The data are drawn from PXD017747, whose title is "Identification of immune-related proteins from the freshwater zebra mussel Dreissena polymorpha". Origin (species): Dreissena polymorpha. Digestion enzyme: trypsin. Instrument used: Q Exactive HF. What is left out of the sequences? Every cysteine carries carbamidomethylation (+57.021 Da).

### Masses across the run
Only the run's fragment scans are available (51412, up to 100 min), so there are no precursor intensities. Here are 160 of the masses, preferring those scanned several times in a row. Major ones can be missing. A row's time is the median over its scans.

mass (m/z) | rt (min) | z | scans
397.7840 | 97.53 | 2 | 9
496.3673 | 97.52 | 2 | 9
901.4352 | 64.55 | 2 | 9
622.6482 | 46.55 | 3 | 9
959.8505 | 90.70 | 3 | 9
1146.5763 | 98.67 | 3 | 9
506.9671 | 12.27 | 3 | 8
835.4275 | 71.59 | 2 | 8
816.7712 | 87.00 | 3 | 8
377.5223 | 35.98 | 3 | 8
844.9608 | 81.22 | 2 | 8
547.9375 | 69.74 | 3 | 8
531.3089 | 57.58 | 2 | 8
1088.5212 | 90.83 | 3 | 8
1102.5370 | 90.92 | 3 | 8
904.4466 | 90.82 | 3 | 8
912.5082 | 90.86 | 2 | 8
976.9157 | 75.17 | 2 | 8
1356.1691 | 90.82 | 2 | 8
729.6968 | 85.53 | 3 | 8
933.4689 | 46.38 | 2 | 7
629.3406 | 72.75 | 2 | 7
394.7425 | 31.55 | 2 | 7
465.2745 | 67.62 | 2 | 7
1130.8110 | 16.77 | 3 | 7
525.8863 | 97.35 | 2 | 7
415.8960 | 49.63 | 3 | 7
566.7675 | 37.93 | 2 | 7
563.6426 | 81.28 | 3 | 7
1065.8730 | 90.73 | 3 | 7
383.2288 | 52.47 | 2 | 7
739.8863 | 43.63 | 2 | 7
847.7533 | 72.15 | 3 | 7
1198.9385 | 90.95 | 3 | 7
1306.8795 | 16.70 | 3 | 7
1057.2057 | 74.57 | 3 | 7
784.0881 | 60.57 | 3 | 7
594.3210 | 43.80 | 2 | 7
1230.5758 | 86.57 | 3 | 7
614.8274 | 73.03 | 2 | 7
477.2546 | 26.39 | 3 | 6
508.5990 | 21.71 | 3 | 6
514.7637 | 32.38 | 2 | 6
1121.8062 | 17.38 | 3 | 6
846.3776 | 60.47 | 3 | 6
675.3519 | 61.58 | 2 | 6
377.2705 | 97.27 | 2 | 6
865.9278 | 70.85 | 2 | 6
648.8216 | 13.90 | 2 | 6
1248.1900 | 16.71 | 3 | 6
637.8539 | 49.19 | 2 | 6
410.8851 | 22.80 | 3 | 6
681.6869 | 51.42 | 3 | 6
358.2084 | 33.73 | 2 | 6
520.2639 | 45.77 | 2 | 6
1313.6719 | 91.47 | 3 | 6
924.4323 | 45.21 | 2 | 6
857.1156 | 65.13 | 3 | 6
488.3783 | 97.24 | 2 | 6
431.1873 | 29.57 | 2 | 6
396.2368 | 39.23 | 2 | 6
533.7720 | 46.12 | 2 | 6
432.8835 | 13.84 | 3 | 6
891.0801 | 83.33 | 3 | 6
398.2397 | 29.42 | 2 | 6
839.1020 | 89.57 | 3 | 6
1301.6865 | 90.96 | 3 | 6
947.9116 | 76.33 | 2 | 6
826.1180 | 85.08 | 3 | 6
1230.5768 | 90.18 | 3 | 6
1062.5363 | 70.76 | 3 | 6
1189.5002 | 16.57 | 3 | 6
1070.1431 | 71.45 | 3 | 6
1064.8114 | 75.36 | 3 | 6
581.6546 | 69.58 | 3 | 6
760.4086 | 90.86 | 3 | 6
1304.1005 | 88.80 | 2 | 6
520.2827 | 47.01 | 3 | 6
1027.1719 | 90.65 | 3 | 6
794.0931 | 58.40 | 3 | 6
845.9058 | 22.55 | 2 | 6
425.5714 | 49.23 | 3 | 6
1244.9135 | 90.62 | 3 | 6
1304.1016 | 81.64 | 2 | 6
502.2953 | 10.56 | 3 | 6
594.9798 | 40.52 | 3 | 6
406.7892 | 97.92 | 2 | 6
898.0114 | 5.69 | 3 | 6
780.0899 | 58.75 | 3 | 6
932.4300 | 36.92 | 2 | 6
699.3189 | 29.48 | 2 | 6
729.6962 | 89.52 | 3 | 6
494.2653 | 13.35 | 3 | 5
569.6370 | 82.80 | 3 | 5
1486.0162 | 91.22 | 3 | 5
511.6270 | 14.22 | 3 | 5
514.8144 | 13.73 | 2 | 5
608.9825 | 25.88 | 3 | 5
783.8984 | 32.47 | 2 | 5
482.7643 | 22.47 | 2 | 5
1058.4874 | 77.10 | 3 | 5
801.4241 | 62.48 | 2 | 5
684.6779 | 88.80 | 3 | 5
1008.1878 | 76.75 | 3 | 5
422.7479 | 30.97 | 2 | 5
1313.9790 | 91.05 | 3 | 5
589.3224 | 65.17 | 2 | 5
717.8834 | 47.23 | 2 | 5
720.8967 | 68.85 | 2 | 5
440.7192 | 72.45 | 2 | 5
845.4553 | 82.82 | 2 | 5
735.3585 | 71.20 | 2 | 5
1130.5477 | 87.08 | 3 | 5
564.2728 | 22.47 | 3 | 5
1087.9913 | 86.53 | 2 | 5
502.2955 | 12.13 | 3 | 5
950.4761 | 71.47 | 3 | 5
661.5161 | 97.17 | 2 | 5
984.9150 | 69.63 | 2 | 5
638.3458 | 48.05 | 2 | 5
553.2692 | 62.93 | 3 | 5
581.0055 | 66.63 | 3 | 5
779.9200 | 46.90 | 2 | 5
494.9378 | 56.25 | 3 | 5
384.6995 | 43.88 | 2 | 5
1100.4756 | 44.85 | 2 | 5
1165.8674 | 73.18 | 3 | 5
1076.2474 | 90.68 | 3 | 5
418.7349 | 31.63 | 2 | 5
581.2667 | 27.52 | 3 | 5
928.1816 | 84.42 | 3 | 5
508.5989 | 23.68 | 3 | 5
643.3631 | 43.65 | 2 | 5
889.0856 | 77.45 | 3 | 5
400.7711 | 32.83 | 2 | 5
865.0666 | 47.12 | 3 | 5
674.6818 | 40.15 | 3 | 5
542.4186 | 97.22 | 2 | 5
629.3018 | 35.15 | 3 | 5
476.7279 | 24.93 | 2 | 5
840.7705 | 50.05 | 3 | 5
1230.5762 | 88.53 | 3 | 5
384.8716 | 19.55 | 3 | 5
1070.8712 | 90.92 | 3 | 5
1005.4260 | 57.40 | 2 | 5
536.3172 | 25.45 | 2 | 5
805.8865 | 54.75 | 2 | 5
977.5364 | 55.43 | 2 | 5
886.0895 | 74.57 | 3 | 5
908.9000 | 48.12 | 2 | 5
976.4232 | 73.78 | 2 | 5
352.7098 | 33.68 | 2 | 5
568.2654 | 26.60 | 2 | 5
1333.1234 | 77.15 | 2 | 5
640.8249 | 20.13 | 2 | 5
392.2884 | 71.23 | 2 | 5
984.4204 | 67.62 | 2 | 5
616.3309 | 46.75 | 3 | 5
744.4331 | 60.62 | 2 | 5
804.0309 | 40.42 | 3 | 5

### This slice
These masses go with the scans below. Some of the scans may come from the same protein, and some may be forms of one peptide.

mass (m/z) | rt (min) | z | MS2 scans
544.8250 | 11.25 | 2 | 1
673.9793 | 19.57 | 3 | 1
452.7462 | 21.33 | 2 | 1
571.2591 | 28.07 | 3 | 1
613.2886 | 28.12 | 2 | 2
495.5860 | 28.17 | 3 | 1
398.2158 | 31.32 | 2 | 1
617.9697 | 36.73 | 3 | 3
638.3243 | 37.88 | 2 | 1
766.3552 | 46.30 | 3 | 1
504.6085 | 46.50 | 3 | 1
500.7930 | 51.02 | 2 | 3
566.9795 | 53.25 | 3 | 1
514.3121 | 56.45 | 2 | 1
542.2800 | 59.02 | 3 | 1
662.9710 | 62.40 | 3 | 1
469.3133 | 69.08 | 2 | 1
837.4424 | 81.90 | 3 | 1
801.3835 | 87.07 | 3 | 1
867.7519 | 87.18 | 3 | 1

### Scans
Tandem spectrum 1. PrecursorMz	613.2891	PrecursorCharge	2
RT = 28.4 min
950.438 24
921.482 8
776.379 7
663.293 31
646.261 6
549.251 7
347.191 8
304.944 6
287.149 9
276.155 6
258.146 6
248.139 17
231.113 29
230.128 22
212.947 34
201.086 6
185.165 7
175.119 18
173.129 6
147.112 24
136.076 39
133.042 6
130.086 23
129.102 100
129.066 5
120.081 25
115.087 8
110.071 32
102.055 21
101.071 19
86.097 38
Labelled peaks: 86.097 imm. L/I | 101.071 a1 | 102.055 imm. E | 120.081 imm. F | 129.102 y1-H2O | 130.086 y1-NH3 | 147.112 y1 | 201.086 int. AE | 248.139 a2 | 258.146 y2-H2O | 276.155 y2 | 347.191 y3 | 549.251 y5 | 646.261 y6-NH3 | 663.293 y6 | 776.379 y7
Best hit: QFSSINSDAEK [very high, 99%]
Source protein: Caprin-1 dimerization domain-containing protein (DPMN_009859, A0A9D4N0E9)

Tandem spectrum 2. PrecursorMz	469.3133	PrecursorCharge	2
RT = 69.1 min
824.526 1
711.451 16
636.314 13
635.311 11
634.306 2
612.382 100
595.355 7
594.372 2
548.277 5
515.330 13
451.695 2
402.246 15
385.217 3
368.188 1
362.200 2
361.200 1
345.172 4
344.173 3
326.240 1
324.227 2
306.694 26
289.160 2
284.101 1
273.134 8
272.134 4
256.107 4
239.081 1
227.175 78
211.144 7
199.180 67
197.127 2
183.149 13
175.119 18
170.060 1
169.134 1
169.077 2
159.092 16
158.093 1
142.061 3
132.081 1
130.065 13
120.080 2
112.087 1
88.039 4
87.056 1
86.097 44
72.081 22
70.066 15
Labelled peaks: 70.066 imm. P | 72.081 imm. V | 86.097 imm. L/I | 87.056 imm. N | 112.087 imm. R-NH3 | 158.093 y1-NH3 | 169.134 int. VP-CO | 175.119 y1 | 183.149 int. PI-CO | 197.127 int. VP | 199.180 a2 | 211.144 int. PI | 227.175 b2 | 272.134 y2-NH3 | 289.160 y2 | 306.694 y5²⁺ | 324.227 int. PIL | 326.240 b3 | 385.217 y3-NH3 | 402.246 y3 | 515.330 y4 | 595.355 y5-NH3 | 612.382 y5 | 711.451 y6 | 824.526 y7
Best hit: LLVPILNR [very high, 99%]
Source protein: Thioredoxin domain-containing protein (DPMN_183120, A0A9D4DIH0)

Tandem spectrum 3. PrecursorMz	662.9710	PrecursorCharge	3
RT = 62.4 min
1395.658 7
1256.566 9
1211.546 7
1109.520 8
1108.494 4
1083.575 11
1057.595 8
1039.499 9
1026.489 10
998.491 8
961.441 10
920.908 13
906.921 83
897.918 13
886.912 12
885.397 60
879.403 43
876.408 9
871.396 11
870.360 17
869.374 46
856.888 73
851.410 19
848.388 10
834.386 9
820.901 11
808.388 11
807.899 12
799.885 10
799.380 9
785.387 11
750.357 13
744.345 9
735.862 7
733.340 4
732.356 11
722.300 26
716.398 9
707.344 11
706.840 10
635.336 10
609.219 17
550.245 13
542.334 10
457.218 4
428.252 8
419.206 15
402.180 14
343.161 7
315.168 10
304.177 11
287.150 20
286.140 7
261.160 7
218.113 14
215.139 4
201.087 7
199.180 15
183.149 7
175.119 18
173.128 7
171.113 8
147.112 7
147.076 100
Labelled peaks: 147.076 y1 | 201.087 y2-NH3 | 218.113 y2 | 287.150 b2-NH3 | 304.177 b2 | 402.180 b3-NH3 | 419.206 b3 | 457.218 int. RGQD | 550.245 b4 | 706.840 b11²⁺ | 707.344 b11²⁺+i | 732.356 b6-H2O | 733.340 b6-NH3 | 750.357 b6 | 799.380 b13²⁺ | 799.885 b13²⁺+i | 848.388 b14-NH3²⁺ | 851.410 a7 | 856.888 b14²⁺ | 876.408 b15-H2O²⁺ | 879.403 b7 | 885.397 b15²⁺ | 920.908 b16²⁺ | 961.441 y9 | 1026.489 b8 | 1108.494 y10 | 1109.520 b9-H2O | 1256.566 b10 | 1395.658 b11-NH3
Best hit: FRDMLSEFTERGQDGAQ [very high, 99%]
Source protein: Pur-alpha (DPMN_006504, A0A9D4MUA2)

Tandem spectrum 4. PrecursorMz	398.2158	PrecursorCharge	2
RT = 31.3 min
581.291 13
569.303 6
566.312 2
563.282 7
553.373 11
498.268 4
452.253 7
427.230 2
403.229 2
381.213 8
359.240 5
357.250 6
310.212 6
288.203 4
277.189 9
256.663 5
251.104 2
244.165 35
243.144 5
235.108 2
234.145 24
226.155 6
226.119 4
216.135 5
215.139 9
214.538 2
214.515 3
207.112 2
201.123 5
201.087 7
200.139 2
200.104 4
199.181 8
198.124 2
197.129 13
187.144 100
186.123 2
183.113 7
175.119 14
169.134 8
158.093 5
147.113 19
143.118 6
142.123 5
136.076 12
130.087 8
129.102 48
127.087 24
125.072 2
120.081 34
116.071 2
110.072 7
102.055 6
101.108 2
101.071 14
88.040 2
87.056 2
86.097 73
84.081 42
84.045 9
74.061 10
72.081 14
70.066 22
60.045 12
Labelled peaks: 60.045 imm. S | 74.061 a1 | 84.045 imm. E-H2O | 84.081 imm. K-NH3 | 86.097 imm. L/I | 101.108 imm. K | 102.055 imm. E | 120.081 imm. F | 129.102 y1-H2O | 130.087 y1-NH3 | 147.113 y1 | 187.144 a2 | 197.129 b2-H2O | 201.087 int. EA | 207.112 int. FS-CO | 215.139 b2 | 216.135 y2-H2O | 234.145 y2 | 235.108 int. FS | 381.213 y3 | 452.253 y4 | 563.282 y5-H2O | 581.291 y5
Best hit: TIEAFSK [very high, 98%]
Source protein: Thioredoxin domain-containing protein (DPMN_183120, A0A9D4DIH0)

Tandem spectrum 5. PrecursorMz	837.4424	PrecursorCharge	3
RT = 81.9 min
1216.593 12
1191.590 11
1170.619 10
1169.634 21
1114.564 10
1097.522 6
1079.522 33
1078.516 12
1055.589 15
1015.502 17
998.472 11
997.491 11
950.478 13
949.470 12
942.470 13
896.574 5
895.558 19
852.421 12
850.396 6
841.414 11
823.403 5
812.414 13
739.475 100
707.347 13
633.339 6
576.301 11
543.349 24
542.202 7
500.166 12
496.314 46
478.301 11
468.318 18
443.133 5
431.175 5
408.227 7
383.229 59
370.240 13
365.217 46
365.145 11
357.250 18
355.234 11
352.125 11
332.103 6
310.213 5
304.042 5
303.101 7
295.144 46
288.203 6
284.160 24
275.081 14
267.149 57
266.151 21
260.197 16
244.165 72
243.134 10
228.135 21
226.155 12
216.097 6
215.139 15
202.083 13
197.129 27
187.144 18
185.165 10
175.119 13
Labelled peaks: 197.129 int. VP | 202.083 int. SN | 226.155 y2-H2O | 228.135 int. VQ | 244.165 y2 | 266.151 int. PVS-H2O | 267.149 a2 | 275.081 int. NC | 284.160 int. PVS | 295.144 b2 | 310.213 int. VIP | 332.103 int. NCG | 357.250 y3 | 365.145 int. SNY | 370.240 y7²⁺ | 383.229 int. VPVS | 408.227 b3 | 496.314 int. PVSVI | 543.349 y5 | 633.339 b6-H2O | 739.475 y7 | 852.421 b8 | 895.558 y9 | 997.491 b9-H2O | 998.472 b9-NH3 | 1015.502 b9 | 1055.589 y10 | 1097.522 b10-NH3 | 1114.564 b10 | 1169.634 y11
Best hit: FFLGSVSNYVVQNCGVPVSVIPK [very high, 99%]
Source protein: UspA domain-containing protein (DPMN_121496, A0A9D4GTN8)

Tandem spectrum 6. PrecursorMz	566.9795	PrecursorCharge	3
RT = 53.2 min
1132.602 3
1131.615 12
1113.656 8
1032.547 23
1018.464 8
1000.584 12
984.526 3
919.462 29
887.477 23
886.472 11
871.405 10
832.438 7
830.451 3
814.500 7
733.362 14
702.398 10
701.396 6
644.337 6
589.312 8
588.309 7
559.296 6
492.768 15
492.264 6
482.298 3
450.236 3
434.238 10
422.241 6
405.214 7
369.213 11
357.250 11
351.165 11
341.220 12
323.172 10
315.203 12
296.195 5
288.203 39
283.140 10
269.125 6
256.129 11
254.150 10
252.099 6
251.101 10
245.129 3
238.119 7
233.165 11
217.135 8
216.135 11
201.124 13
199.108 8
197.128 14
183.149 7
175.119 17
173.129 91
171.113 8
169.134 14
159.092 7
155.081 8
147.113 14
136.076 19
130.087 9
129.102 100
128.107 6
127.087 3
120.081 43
Labelled peaks: 120.081 imm. F | 129.102 y1-H2O | 130.087 y1-NH3 | 147.113 y1 | 173.129 a2 | 201.124 b2 | 254.150 int. GPV | 269.125 int. NGP | 296.195 int. PVV | 405.214 y3-NH3 | 422.241 y3 | 559.296 y4 | 733.362 y6 | 832.438 y7 | 919.462 y8 | 1032.547 y9 | 1131.615 y10
Best hit: SINGPVVLSVSSHQFK [very high, 99%]
Source protein: CUB domain-containing protein (DPMN_170923, A0A9D4E0A6)

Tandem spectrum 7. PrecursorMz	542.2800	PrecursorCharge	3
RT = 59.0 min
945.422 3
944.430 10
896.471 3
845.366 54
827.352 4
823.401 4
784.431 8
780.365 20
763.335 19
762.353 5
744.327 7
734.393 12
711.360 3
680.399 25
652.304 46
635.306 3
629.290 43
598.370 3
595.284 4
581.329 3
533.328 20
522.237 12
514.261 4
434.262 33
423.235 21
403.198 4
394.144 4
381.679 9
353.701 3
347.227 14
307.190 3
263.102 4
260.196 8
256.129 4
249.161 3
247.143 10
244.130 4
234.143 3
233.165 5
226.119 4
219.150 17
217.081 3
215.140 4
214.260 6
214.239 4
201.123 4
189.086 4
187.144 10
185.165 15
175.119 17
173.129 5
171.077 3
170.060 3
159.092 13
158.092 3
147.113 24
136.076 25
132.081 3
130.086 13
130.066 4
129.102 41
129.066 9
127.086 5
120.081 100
Labelled peaks: 120.081 imm. F | 129.102 y1-H2O | 130.086 y1-NH3 | 147.113 y1 | 189.086 a2 | 217.081 b2 | 260.196 y2 | 347.227 y3 | 434.262 y4 | 514.261 int. DLRE | 533.328 y5 | 680.399 y6 | 827.352 b7-H2O | 845.366 b7 | 944.430 b8
Best hit: TDLREDDVFVSSLK at M+1 [very high, 99%]
Source protein: Uncharacterized protein (DPMN_090662, A0A9D4KY49)

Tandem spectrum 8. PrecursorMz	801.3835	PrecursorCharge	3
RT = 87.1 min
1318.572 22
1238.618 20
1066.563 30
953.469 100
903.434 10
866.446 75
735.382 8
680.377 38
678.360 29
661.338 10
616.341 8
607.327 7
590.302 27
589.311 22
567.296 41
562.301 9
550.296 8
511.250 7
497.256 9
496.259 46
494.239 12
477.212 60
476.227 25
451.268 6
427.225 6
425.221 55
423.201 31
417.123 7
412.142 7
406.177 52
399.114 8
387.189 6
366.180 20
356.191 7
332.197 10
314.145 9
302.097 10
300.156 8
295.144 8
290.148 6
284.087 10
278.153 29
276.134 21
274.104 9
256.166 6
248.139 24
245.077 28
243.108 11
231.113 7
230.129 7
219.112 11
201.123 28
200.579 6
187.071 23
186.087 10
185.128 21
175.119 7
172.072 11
Labelled peaks: 172.072 int. GN | 185.128 int. AL | 186.087 int. NA | 187.071 int. AD | 201.123 int. LS | 219.112 int. FA | 243.108 int. AGN | 245.077 int. DE | 248.139 a2 | 256.166 int. ALA | 274.104 int. SGE | 276.134 b2 | 278.153 y2 | 284.087 int. DEG-H2O | 290.148 int. AAF | 295.144 int. FF | 300.156 int. GEL | 302.097 int. DEG | 314.145 int. AGNA | 332.197 int. FAL | 356.191 int. LAGN | 366.180 int. FFA | 387.189 int. LSGE | 406.177 b3-NH3 | 417.123 int. DEGD | 423.201 b3 | 425.221 y3 | 476.227 b4-H2O | 477.212 b4-NH3 | 494.239 b4 | 496.259 y4 | 567.296 y5 | 589.311 b5-H2O | 590.302 b5-NH3 | 607.327 b5 | 661.338 b6-NH3 | 678.360 b6 | 680.377 y6 | 735.382 b7 | 866.446 y8 | 903.434 b9-NH3 | 953.469 y9 | 1066.563 y10 | 1238.618 y12 | 1318.572 b13-H2O
Best hit: QFFALAGNADEGDLSGELAAFMK [very high, 99%]
Source protein: Uncharacterized protein (DPMN_118369, A0A9D4JLL8)

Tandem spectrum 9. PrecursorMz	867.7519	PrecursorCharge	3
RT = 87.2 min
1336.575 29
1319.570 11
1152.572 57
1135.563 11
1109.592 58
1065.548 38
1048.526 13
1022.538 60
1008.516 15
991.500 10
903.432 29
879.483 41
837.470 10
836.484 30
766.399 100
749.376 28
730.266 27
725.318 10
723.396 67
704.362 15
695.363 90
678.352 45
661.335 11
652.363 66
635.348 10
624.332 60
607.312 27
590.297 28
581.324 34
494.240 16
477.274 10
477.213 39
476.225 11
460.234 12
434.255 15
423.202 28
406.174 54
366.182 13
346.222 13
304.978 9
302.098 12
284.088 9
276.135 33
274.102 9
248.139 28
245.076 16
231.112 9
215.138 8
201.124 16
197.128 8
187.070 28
Relative to scan 8, this peptide measures about 199.11 Da heavier. Shared peaks include scan 8's b2, b3, b4, b5 and b6. Moved by the same mass: that scan's y3 to 624.332 (y4 here), y4 to 695.363 (y5 here), y5 to 766.399 (y6 here), y6 to 879.483 (y7 here), y8 to 1065.548 (y9 here).
Labelled peaks: 187.070 int. AD | 201.124 int. LS | 245.076 int. DE | 248.139 a2 | 274.102 int. SGE | 276.135 b2 | 284.088 int. DEG-H2O | 302.098 int. DEG | 346.222 y2 | 366.182 int. FFA | 406.174 b3-NH3 | 423.202 b3 | 460.234 y3-NH3 | 476.225 b4-H2O | 477.213 b4-NH3 | 494.240 b4 | 590.297 b5-NH3 | 607.312 b5 | 624.332 y4 | 661.335 b6-NH3 | 678.352 b6 | 695.363 y5 | 749.376 y6-NH3 | 766.399 y6 | 879.483 y7 | 903.432 b9-NH3 | 991.500 y8-NH3 | 1008.516 y8 | 1048.526 y9-NH3 | 1065.548 y9 | 1135.563 y10-NH3 | 1152.572 y10 | 1319.570 b13-NH3 | 1336.575 b13
Best hit: QFFALAGNADEGDLSGELAAFMK[Carbamyl]R [high, 90%]
Source protein: Uncharacterized protein (DPMN_118369, A0A9D4JLL8)

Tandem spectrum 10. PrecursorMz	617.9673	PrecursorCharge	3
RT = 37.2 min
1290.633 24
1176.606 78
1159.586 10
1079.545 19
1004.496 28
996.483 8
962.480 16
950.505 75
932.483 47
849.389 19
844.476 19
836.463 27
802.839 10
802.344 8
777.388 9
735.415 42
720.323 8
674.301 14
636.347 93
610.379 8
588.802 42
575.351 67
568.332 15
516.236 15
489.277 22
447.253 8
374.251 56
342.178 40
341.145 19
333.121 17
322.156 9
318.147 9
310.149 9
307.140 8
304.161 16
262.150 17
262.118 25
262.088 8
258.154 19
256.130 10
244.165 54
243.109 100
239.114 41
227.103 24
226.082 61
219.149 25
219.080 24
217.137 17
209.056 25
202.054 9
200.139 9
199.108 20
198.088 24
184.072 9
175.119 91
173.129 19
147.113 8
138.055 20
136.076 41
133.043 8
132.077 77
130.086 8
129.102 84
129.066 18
Labelled peaks: 133.043 imm. C(cam) | 175.119 y1 | 610.379 y5 | 844.476 y7 | 1004.496 y8
Best hit: QGFQCQVCSFAVHKR [low, 45%]; else something unlisted [low, 55%]
Source protein: Phorbol-ester/DAG-type domain-containing protein (DPMN_041183, A0A9D4HVZ7), if the peptide is right

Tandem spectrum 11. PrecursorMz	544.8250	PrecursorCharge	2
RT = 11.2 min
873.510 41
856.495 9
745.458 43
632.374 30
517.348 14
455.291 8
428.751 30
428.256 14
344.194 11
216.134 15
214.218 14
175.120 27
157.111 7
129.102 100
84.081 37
Labelled peaks: 84.081 imm. K-NH3 | 175.120 y1 | 216.134 b2 | 344.194 b3 | 428.256 y7-H2O²⁺ | 428.751 y7-NH3²⁺ | 517.348 y4 | 632.374 y5 | 745.458 y6 | 856.495 y7-NH3 | 873.510 y7
Best hit: SKQIDKTLR [high, 95%]
Source protein: Uncharacterized protein (DPMN_118369, A0A9D4JLL8)

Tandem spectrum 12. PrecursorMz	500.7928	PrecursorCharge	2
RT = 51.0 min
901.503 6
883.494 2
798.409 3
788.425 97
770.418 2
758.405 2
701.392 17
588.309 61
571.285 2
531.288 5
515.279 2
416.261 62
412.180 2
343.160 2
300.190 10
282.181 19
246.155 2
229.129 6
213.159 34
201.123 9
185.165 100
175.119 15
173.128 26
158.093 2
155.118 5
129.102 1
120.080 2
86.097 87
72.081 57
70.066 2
Labelled peaks: 72.081 imm. V | 86.097 imm. L/I | 158.093 y1-NH3 | 173.128 int. LS-CO | 175.119 y1 | 185.165 a2 | 201.123 int. LS | 213.159 b2 | 282.181 b3-H2O | 300.190 b3 | 571.285 y6-NH3 | 588.309 y6 | 701.392 y7 | 770.418 y8-H2O | 788.425 y8 | 883.494 y9-H2O | 901.503 y9
Best hit: VLSLD[Methyl]GGGIR [high, 85%]; else something unlisted [very low, 15%]
Source protein: phospholipase A2 (DPMN_023651, A0A9D4RBK9)

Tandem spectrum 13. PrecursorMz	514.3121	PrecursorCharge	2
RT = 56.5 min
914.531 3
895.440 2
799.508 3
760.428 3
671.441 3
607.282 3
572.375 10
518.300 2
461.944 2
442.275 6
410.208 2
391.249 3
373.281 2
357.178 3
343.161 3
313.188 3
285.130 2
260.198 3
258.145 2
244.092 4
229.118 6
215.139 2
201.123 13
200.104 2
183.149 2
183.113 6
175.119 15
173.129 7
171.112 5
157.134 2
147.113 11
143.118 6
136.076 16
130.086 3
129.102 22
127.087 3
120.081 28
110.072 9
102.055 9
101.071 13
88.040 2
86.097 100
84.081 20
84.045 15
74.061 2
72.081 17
Labelled peaks: 72.081 imm. V | 84.045 imm. Q-NH3 | 84.081 imm. K-NH3 | 86.097 imm. L/I | 88.040 imm. D | 101.071 imm. Q | 129.102 y1-H2O | 130.086 y1-NH3 | 143.118 int. VA-CO | 147.113 y1 | 171.112 int. VA | 200.104 int. AQ | 201.123 a2 | 229.118 b2 | 244.092 int. DQ | 260.198 y2 | 313.188 int. AQL | 343.161 int. DQV | 357.178 b3 | 373.281 y3 | 572.375 y5 | 671.441 y6 | 799.508 y7 | 914.531 y8
Best hit: IDQVAQLLK [very high, 99%]
Source protein: phospholipase A2 (DPMN_023651, A0A9D4RBK9)

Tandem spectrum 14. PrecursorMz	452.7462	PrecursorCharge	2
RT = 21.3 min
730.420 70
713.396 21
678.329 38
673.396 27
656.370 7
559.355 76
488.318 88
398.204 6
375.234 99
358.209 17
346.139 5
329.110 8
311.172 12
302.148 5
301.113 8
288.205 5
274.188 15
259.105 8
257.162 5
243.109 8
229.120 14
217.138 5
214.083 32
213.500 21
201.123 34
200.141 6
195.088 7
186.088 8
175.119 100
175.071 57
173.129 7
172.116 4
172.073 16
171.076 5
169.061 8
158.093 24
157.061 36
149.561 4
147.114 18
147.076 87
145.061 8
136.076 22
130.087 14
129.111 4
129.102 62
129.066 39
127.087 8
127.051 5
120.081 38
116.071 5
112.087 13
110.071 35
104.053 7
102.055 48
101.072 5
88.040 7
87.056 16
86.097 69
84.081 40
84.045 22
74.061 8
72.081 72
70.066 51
Labelled peaks: 72.081 imm. V | 74.061 imm. T | 86.097 imm. L/I | 87.056 imm. N | 112.087 imm. R-NH3 | 127.051 int. SG-H2O | 145.061 int. SG | 147.076 a2 | 157.061 b2-H2O | 158.093 y1-NH3 | 172.073 int. GN | 173.129 int. TV-CO | 175.071 b2 | 175.119 y1 | 186.088 int. NA | 201.123 int. TV | 214.083 b3-H2O | 243.109 int. GNA | 257.162 y2-NH3 | 259.105 int. SGN | 274.188 y2 | 329.110 b4-NH3 | 346.139 b4 | 358.209 y3-NH3 | 375.234 y3 | 488.318 y4 | 559.355 y5 | 656.370 y6-NH3 | 673.396 y6 | 713.396 y7-NH3 | 730.420 y7
Best hit: SSGNAITVR [very high, 99%]
Source protein: CUB domain-containing protein (DPMN_170923, A0A9D4E0A6)

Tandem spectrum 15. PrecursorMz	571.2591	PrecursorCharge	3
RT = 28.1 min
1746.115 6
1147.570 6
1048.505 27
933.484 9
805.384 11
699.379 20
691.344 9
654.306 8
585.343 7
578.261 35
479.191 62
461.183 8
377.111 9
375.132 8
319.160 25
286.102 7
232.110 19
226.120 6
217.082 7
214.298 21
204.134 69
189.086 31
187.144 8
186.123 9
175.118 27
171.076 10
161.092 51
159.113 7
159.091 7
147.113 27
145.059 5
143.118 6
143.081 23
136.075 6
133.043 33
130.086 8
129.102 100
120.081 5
Labelled peaks: 129.102 y1-H2O | 130.086 y1-NH3 | 133.043 imm. C(cam) | 147.113 y1 | 161.092 a2 | 171.076 b2-H2O | 186.123 y2-H2O | 189.086 b2 | 204.134 y2 | 217.082 int. SE | 319.160 y3 | 375.132 int. CVD | 377.111 int. SEC | 461.183 y4-H2O | 479.191 y4 | 578.261 y5 | 654.306 y11²⁺ | 691.344 y6 | 805.384 y7 | 933.484 y8 | 1048.505 y9 | 1147.570 y10
Best hit: TSSECVDKNLVCDGK [very high, 99%]
Source protein: CUB domain-containing protein (DPMN_170923, A0A9D4E0A6)

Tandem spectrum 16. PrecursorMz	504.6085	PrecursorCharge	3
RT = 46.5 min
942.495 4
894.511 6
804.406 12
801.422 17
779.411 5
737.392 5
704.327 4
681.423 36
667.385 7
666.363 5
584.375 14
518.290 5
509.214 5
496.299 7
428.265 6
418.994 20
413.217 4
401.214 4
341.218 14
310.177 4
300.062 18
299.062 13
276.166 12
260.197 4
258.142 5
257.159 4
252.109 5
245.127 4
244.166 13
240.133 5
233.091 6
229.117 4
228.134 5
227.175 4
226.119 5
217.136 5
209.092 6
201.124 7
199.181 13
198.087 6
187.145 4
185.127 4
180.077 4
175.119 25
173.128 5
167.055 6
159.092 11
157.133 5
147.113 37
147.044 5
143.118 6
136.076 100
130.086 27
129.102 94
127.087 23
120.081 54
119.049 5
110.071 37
Labelled peaks: nothing assigned
Best hit: not identified

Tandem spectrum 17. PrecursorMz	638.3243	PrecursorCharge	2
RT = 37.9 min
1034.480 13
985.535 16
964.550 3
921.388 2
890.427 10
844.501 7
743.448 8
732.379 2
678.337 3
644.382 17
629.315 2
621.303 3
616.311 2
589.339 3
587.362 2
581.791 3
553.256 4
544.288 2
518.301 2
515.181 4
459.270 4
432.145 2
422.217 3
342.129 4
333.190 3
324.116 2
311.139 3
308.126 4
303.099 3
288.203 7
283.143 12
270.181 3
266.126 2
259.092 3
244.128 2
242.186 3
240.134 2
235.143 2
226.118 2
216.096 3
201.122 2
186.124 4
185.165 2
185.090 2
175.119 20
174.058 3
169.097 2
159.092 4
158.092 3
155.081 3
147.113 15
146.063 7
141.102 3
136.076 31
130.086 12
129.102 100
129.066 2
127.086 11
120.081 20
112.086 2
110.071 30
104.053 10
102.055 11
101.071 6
Labelled peaks: 101.071 imm. Q | 102.055 imm. E | 104.053 imm. M | 112.086 imm. R-NH3 | 146.063 a1 | 158.092 y1-NH3 | 174.058 b1 | 175.119 y1 | 303.099 b2 | 432.145 b3 | 459.270 y4 | 515.181 b4-H2O | 587.362 y5 | 629.315 parent-H2O²⁺ | 644.382 y6 | 743.448 y7 | 844.501 y8
Best hit: [Acetyl]-MEETVGKGVQR [very high, 99%]
Source protein: Phorbol-ester/DAG-type domain-containing protein (DPMN_041183, A0A9D4HVZ7)

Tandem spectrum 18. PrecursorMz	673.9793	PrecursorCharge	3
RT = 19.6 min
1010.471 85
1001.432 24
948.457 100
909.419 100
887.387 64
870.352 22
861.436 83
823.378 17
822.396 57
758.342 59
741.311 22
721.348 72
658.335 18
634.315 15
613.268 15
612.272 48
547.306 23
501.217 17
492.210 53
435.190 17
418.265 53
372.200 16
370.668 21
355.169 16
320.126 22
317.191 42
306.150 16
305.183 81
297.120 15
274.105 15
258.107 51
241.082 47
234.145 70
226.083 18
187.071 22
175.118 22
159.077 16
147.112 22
Labelled peaks: 147.112 y1 | 159.077 int. AS | 187.071 int. GE | 234.145 y2 | 258.107 int. QE | 274.105 int. SGE | 305.183 y3 | 306.150 b5-H2O²⁺ | 355.169 b3-NH3 | 370.668 b6-H2O²⁺ | 372.200 b3 | 418.265 y4 | 435.190 b7-H2O²⁺ | 492.210 b8-H2O²⁺ | 501.217 b8²⁺ | 547.306 y5 | 612.272 b5-NH3 | 658.335 y6-NH3 | 741.311 b6-NH3 | 758.342 b6 | 861.436 y8 | 870.352 b7-NH3 | 887.387 b7 | 948.457 y9 | 1001.432 b8
Best hit: QSRQEEENASGEQELASK [very high, 99%]
Source protein: Pur-alpha (DPMN_006504, A0A9D4MUA2)
Looks chimeric with: SSYTSTSTTDAAR/2 at m/z 674.31, with 175.118 y1 | 317.191 y3 | 634.315 y6 | 721.348 y7 | 822.396 y8 | 1010.471 y10

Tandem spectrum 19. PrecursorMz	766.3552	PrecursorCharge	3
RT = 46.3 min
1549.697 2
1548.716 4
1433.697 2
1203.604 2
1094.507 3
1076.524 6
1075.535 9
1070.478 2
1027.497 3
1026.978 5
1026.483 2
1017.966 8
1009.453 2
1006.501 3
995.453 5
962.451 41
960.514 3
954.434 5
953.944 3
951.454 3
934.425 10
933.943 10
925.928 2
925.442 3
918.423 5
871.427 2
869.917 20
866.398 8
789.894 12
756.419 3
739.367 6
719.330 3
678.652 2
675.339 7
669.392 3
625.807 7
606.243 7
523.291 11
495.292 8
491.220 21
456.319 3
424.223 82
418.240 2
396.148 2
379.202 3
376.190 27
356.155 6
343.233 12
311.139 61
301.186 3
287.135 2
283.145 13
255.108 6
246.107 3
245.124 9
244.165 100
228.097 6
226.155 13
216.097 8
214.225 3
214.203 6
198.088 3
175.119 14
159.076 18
Labelled peaks: 159.076 b2 | 175.119 y1 | 228.097 b3-H2O | 246.107 b3 | 356.155 b4-H2O | 376.190 y3 | 491.220 y4 | 606.243 y5 | 625.807 y10²⁺ | 675.339 y11²⁺ | 719.330 y6 | 739.367 y12²⁺ | 789.894 y13²⁺ | 866.398 y7 | 869.917 y14²⁺ | 933.943 y15²⁺ | 953.944 y16-NH3²⁺ | 962.451 y16²⁺ | 995.453 y8 | 1017.966 y17-NH3²⁺ | 1026.483 y17²⁺ | 1026.978 y17²⁺+i | 1094.507 y9
Best hit: TGSQGQCTQVRVEFIDDSNR [very high, 99%]
Source protein: Small ribosomal subunit protein eS28 (DPMN_082089, A0A9D3Y9P8)

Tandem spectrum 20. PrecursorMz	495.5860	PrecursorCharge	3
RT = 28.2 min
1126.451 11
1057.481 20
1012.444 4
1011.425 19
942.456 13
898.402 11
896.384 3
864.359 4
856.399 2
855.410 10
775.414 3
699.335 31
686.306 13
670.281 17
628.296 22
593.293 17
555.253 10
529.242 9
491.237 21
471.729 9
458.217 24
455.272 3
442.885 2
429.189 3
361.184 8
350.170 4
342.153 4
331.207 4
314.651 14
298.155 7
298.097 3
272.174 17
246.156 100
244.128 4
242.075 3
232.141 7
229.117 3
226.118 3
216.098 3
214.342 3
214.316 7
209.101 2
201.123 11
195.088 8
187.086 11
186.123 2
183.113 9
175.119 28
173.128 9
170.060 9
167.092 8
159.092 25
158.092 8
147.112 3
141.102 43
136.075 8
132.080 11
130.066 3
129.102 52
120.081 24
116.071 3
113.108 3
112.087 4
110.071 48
Labelled peaks: 110.071 imm. H | 112.087 imm. R-NH3 | 158.092 y1-NH3 | 159.092 imm. W | 175.119 y1 | 226.118 int. SGV-H2O | 232.141 y2 | 244.128 int. SGV | 272.174 a2 | 314.651 y5²⁺ | 331.207 y3 | 350.170 y6²⁺ | 471.729 y9²⁺ | 491.237 y4 | 529.242 y10²⁺ | 593.293 y11²⁺ | 628.296 y5 | 699.335 y6 | 942.456 y9 | 1057.481 y10
Best hit: LWKDSGVAHCVGR [very high, 98%]
Source protein: Uncharacterized protein (DPMN_118369, A0A9D4JLL8)

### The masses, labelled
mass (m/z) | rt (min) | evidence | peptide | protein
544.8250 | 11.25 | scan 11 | SKQIDKTLR | Uncharacterized protein (A0A9D4JLL8)
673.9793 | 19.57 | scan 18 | QSRQEEENASGEQELASK | Pur-alpha (A0A9D4MUA2)
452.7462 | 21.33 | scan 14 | SSGNAITVR | CUB domain-containing protein (A0A9D4E0A6)
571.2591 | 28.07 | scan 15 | TSSECVDKNLVCDGK | CUB domain-containing protein (A0A9D4E0A6)
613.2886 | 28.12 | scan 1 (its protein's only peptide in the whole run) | QFSSINSDAEK | Caprin-1 dimerization domain-containing protein (A0A9D4N0E9) (rests on one peptide)
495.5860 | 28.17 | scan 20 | LWKDSGVAHCVGR | Uncharacterized protein (A0A9D4JLL8)
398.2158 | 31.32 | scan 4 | TIEAFSK | Thioredoxin domain-containing protein (A0A9D4DIH0)
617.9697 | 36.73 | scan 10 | QGFQCQVCSFAVHKR (only a guess) | Phorbol-ester/DAG-type domain-containing protein (A0A9D4HVZ7), if the peptide is right
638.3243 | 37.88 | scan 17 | [Acetyl]-MEETVGKGVQR | Phorbol-ester/DAG-type domain-containing protein (A0A9D4HVZ7)
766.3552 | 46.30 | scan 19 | TGSQGQCTQVRVEFIDDSNR | Small ribosomal subunit protein eS28 (A0A9D3Y9P8)
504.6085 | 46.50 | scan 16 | unlabelled | -
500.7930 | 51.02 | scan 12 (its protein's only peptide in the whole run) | VLSLD[Methyl]GGGIR | phospholipase A2 (A0A9D4RBK9) (rests on one peptide)
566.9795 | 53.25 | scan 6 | SINGPVVLSVSSHQFK | CUB domain-containing protein (A0A9D4E0A6)
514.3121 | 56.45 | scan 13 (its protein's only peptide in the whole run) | IDQVAQLLK | phospholipase A2 (A0A9D4RBK9) (rests on one peptide)
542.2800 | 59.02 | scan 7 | TDLREDDVFVSSLK at M+1 | Uncharacterized protein (A0A9D4KY49)
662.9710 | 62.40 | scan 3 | FRDMLSEFTERGQDGAQ | Pur-alpha (A0A9D4MUA2)
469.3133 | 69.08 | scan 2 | LLVPILNR | Thioredoxin domain-containing protein (A0A9D4DIH0)
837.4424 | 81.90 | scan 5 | FFLGSVSNYVVQNCGVPVSVIPK | UspA domain-containing protein (A0A9D4GTN8)
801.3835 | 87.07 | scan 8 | QFFALAGNADEGDLSGELAAFMK | Uncharacterized protein (A0A9D4JLL8)
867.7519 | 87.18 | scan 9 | QFFALAGNADEGDLSGELAAFMK[Carbamyl]R | Uncharacterized protein (A0A9D4JLL8)

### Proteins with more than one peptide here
- Scans 2 and 4: 2 peptides of Thioredoxin domain-containing protein (DPMN_183120, A0A9D4DIH0). These scans cover residues 116-122 and 317-324 of its 399 residues.
- Scans 3 and 18: 2 peptides of Pur-alpha (DPMN_006504, A0A9D4MUA2). These scans cover residues 19-36 and 231-247 of its 247 residues.
- Scans 6, 14 and 15: 3 peptides of CUB domain-containing protein (DPMN_170923, A0A9D4E0A6). These scans cover residues 34-49, 126-134 and 172-186 of its 283 residues.
- Scans 8, 9, 11 and 20: 4 peptides of Uncharacterized protein (DPMN_118369, A0A9D4JLL8). These scans cover residues 16-24 and 106-142 of its 153 residues.
- Scans 12 and 13: 2 peptides of phospholipase A2 (DPMN_023651, A0A9D4RBK9). These scans cover residues 507-516 and 824-832 of its 862 residues.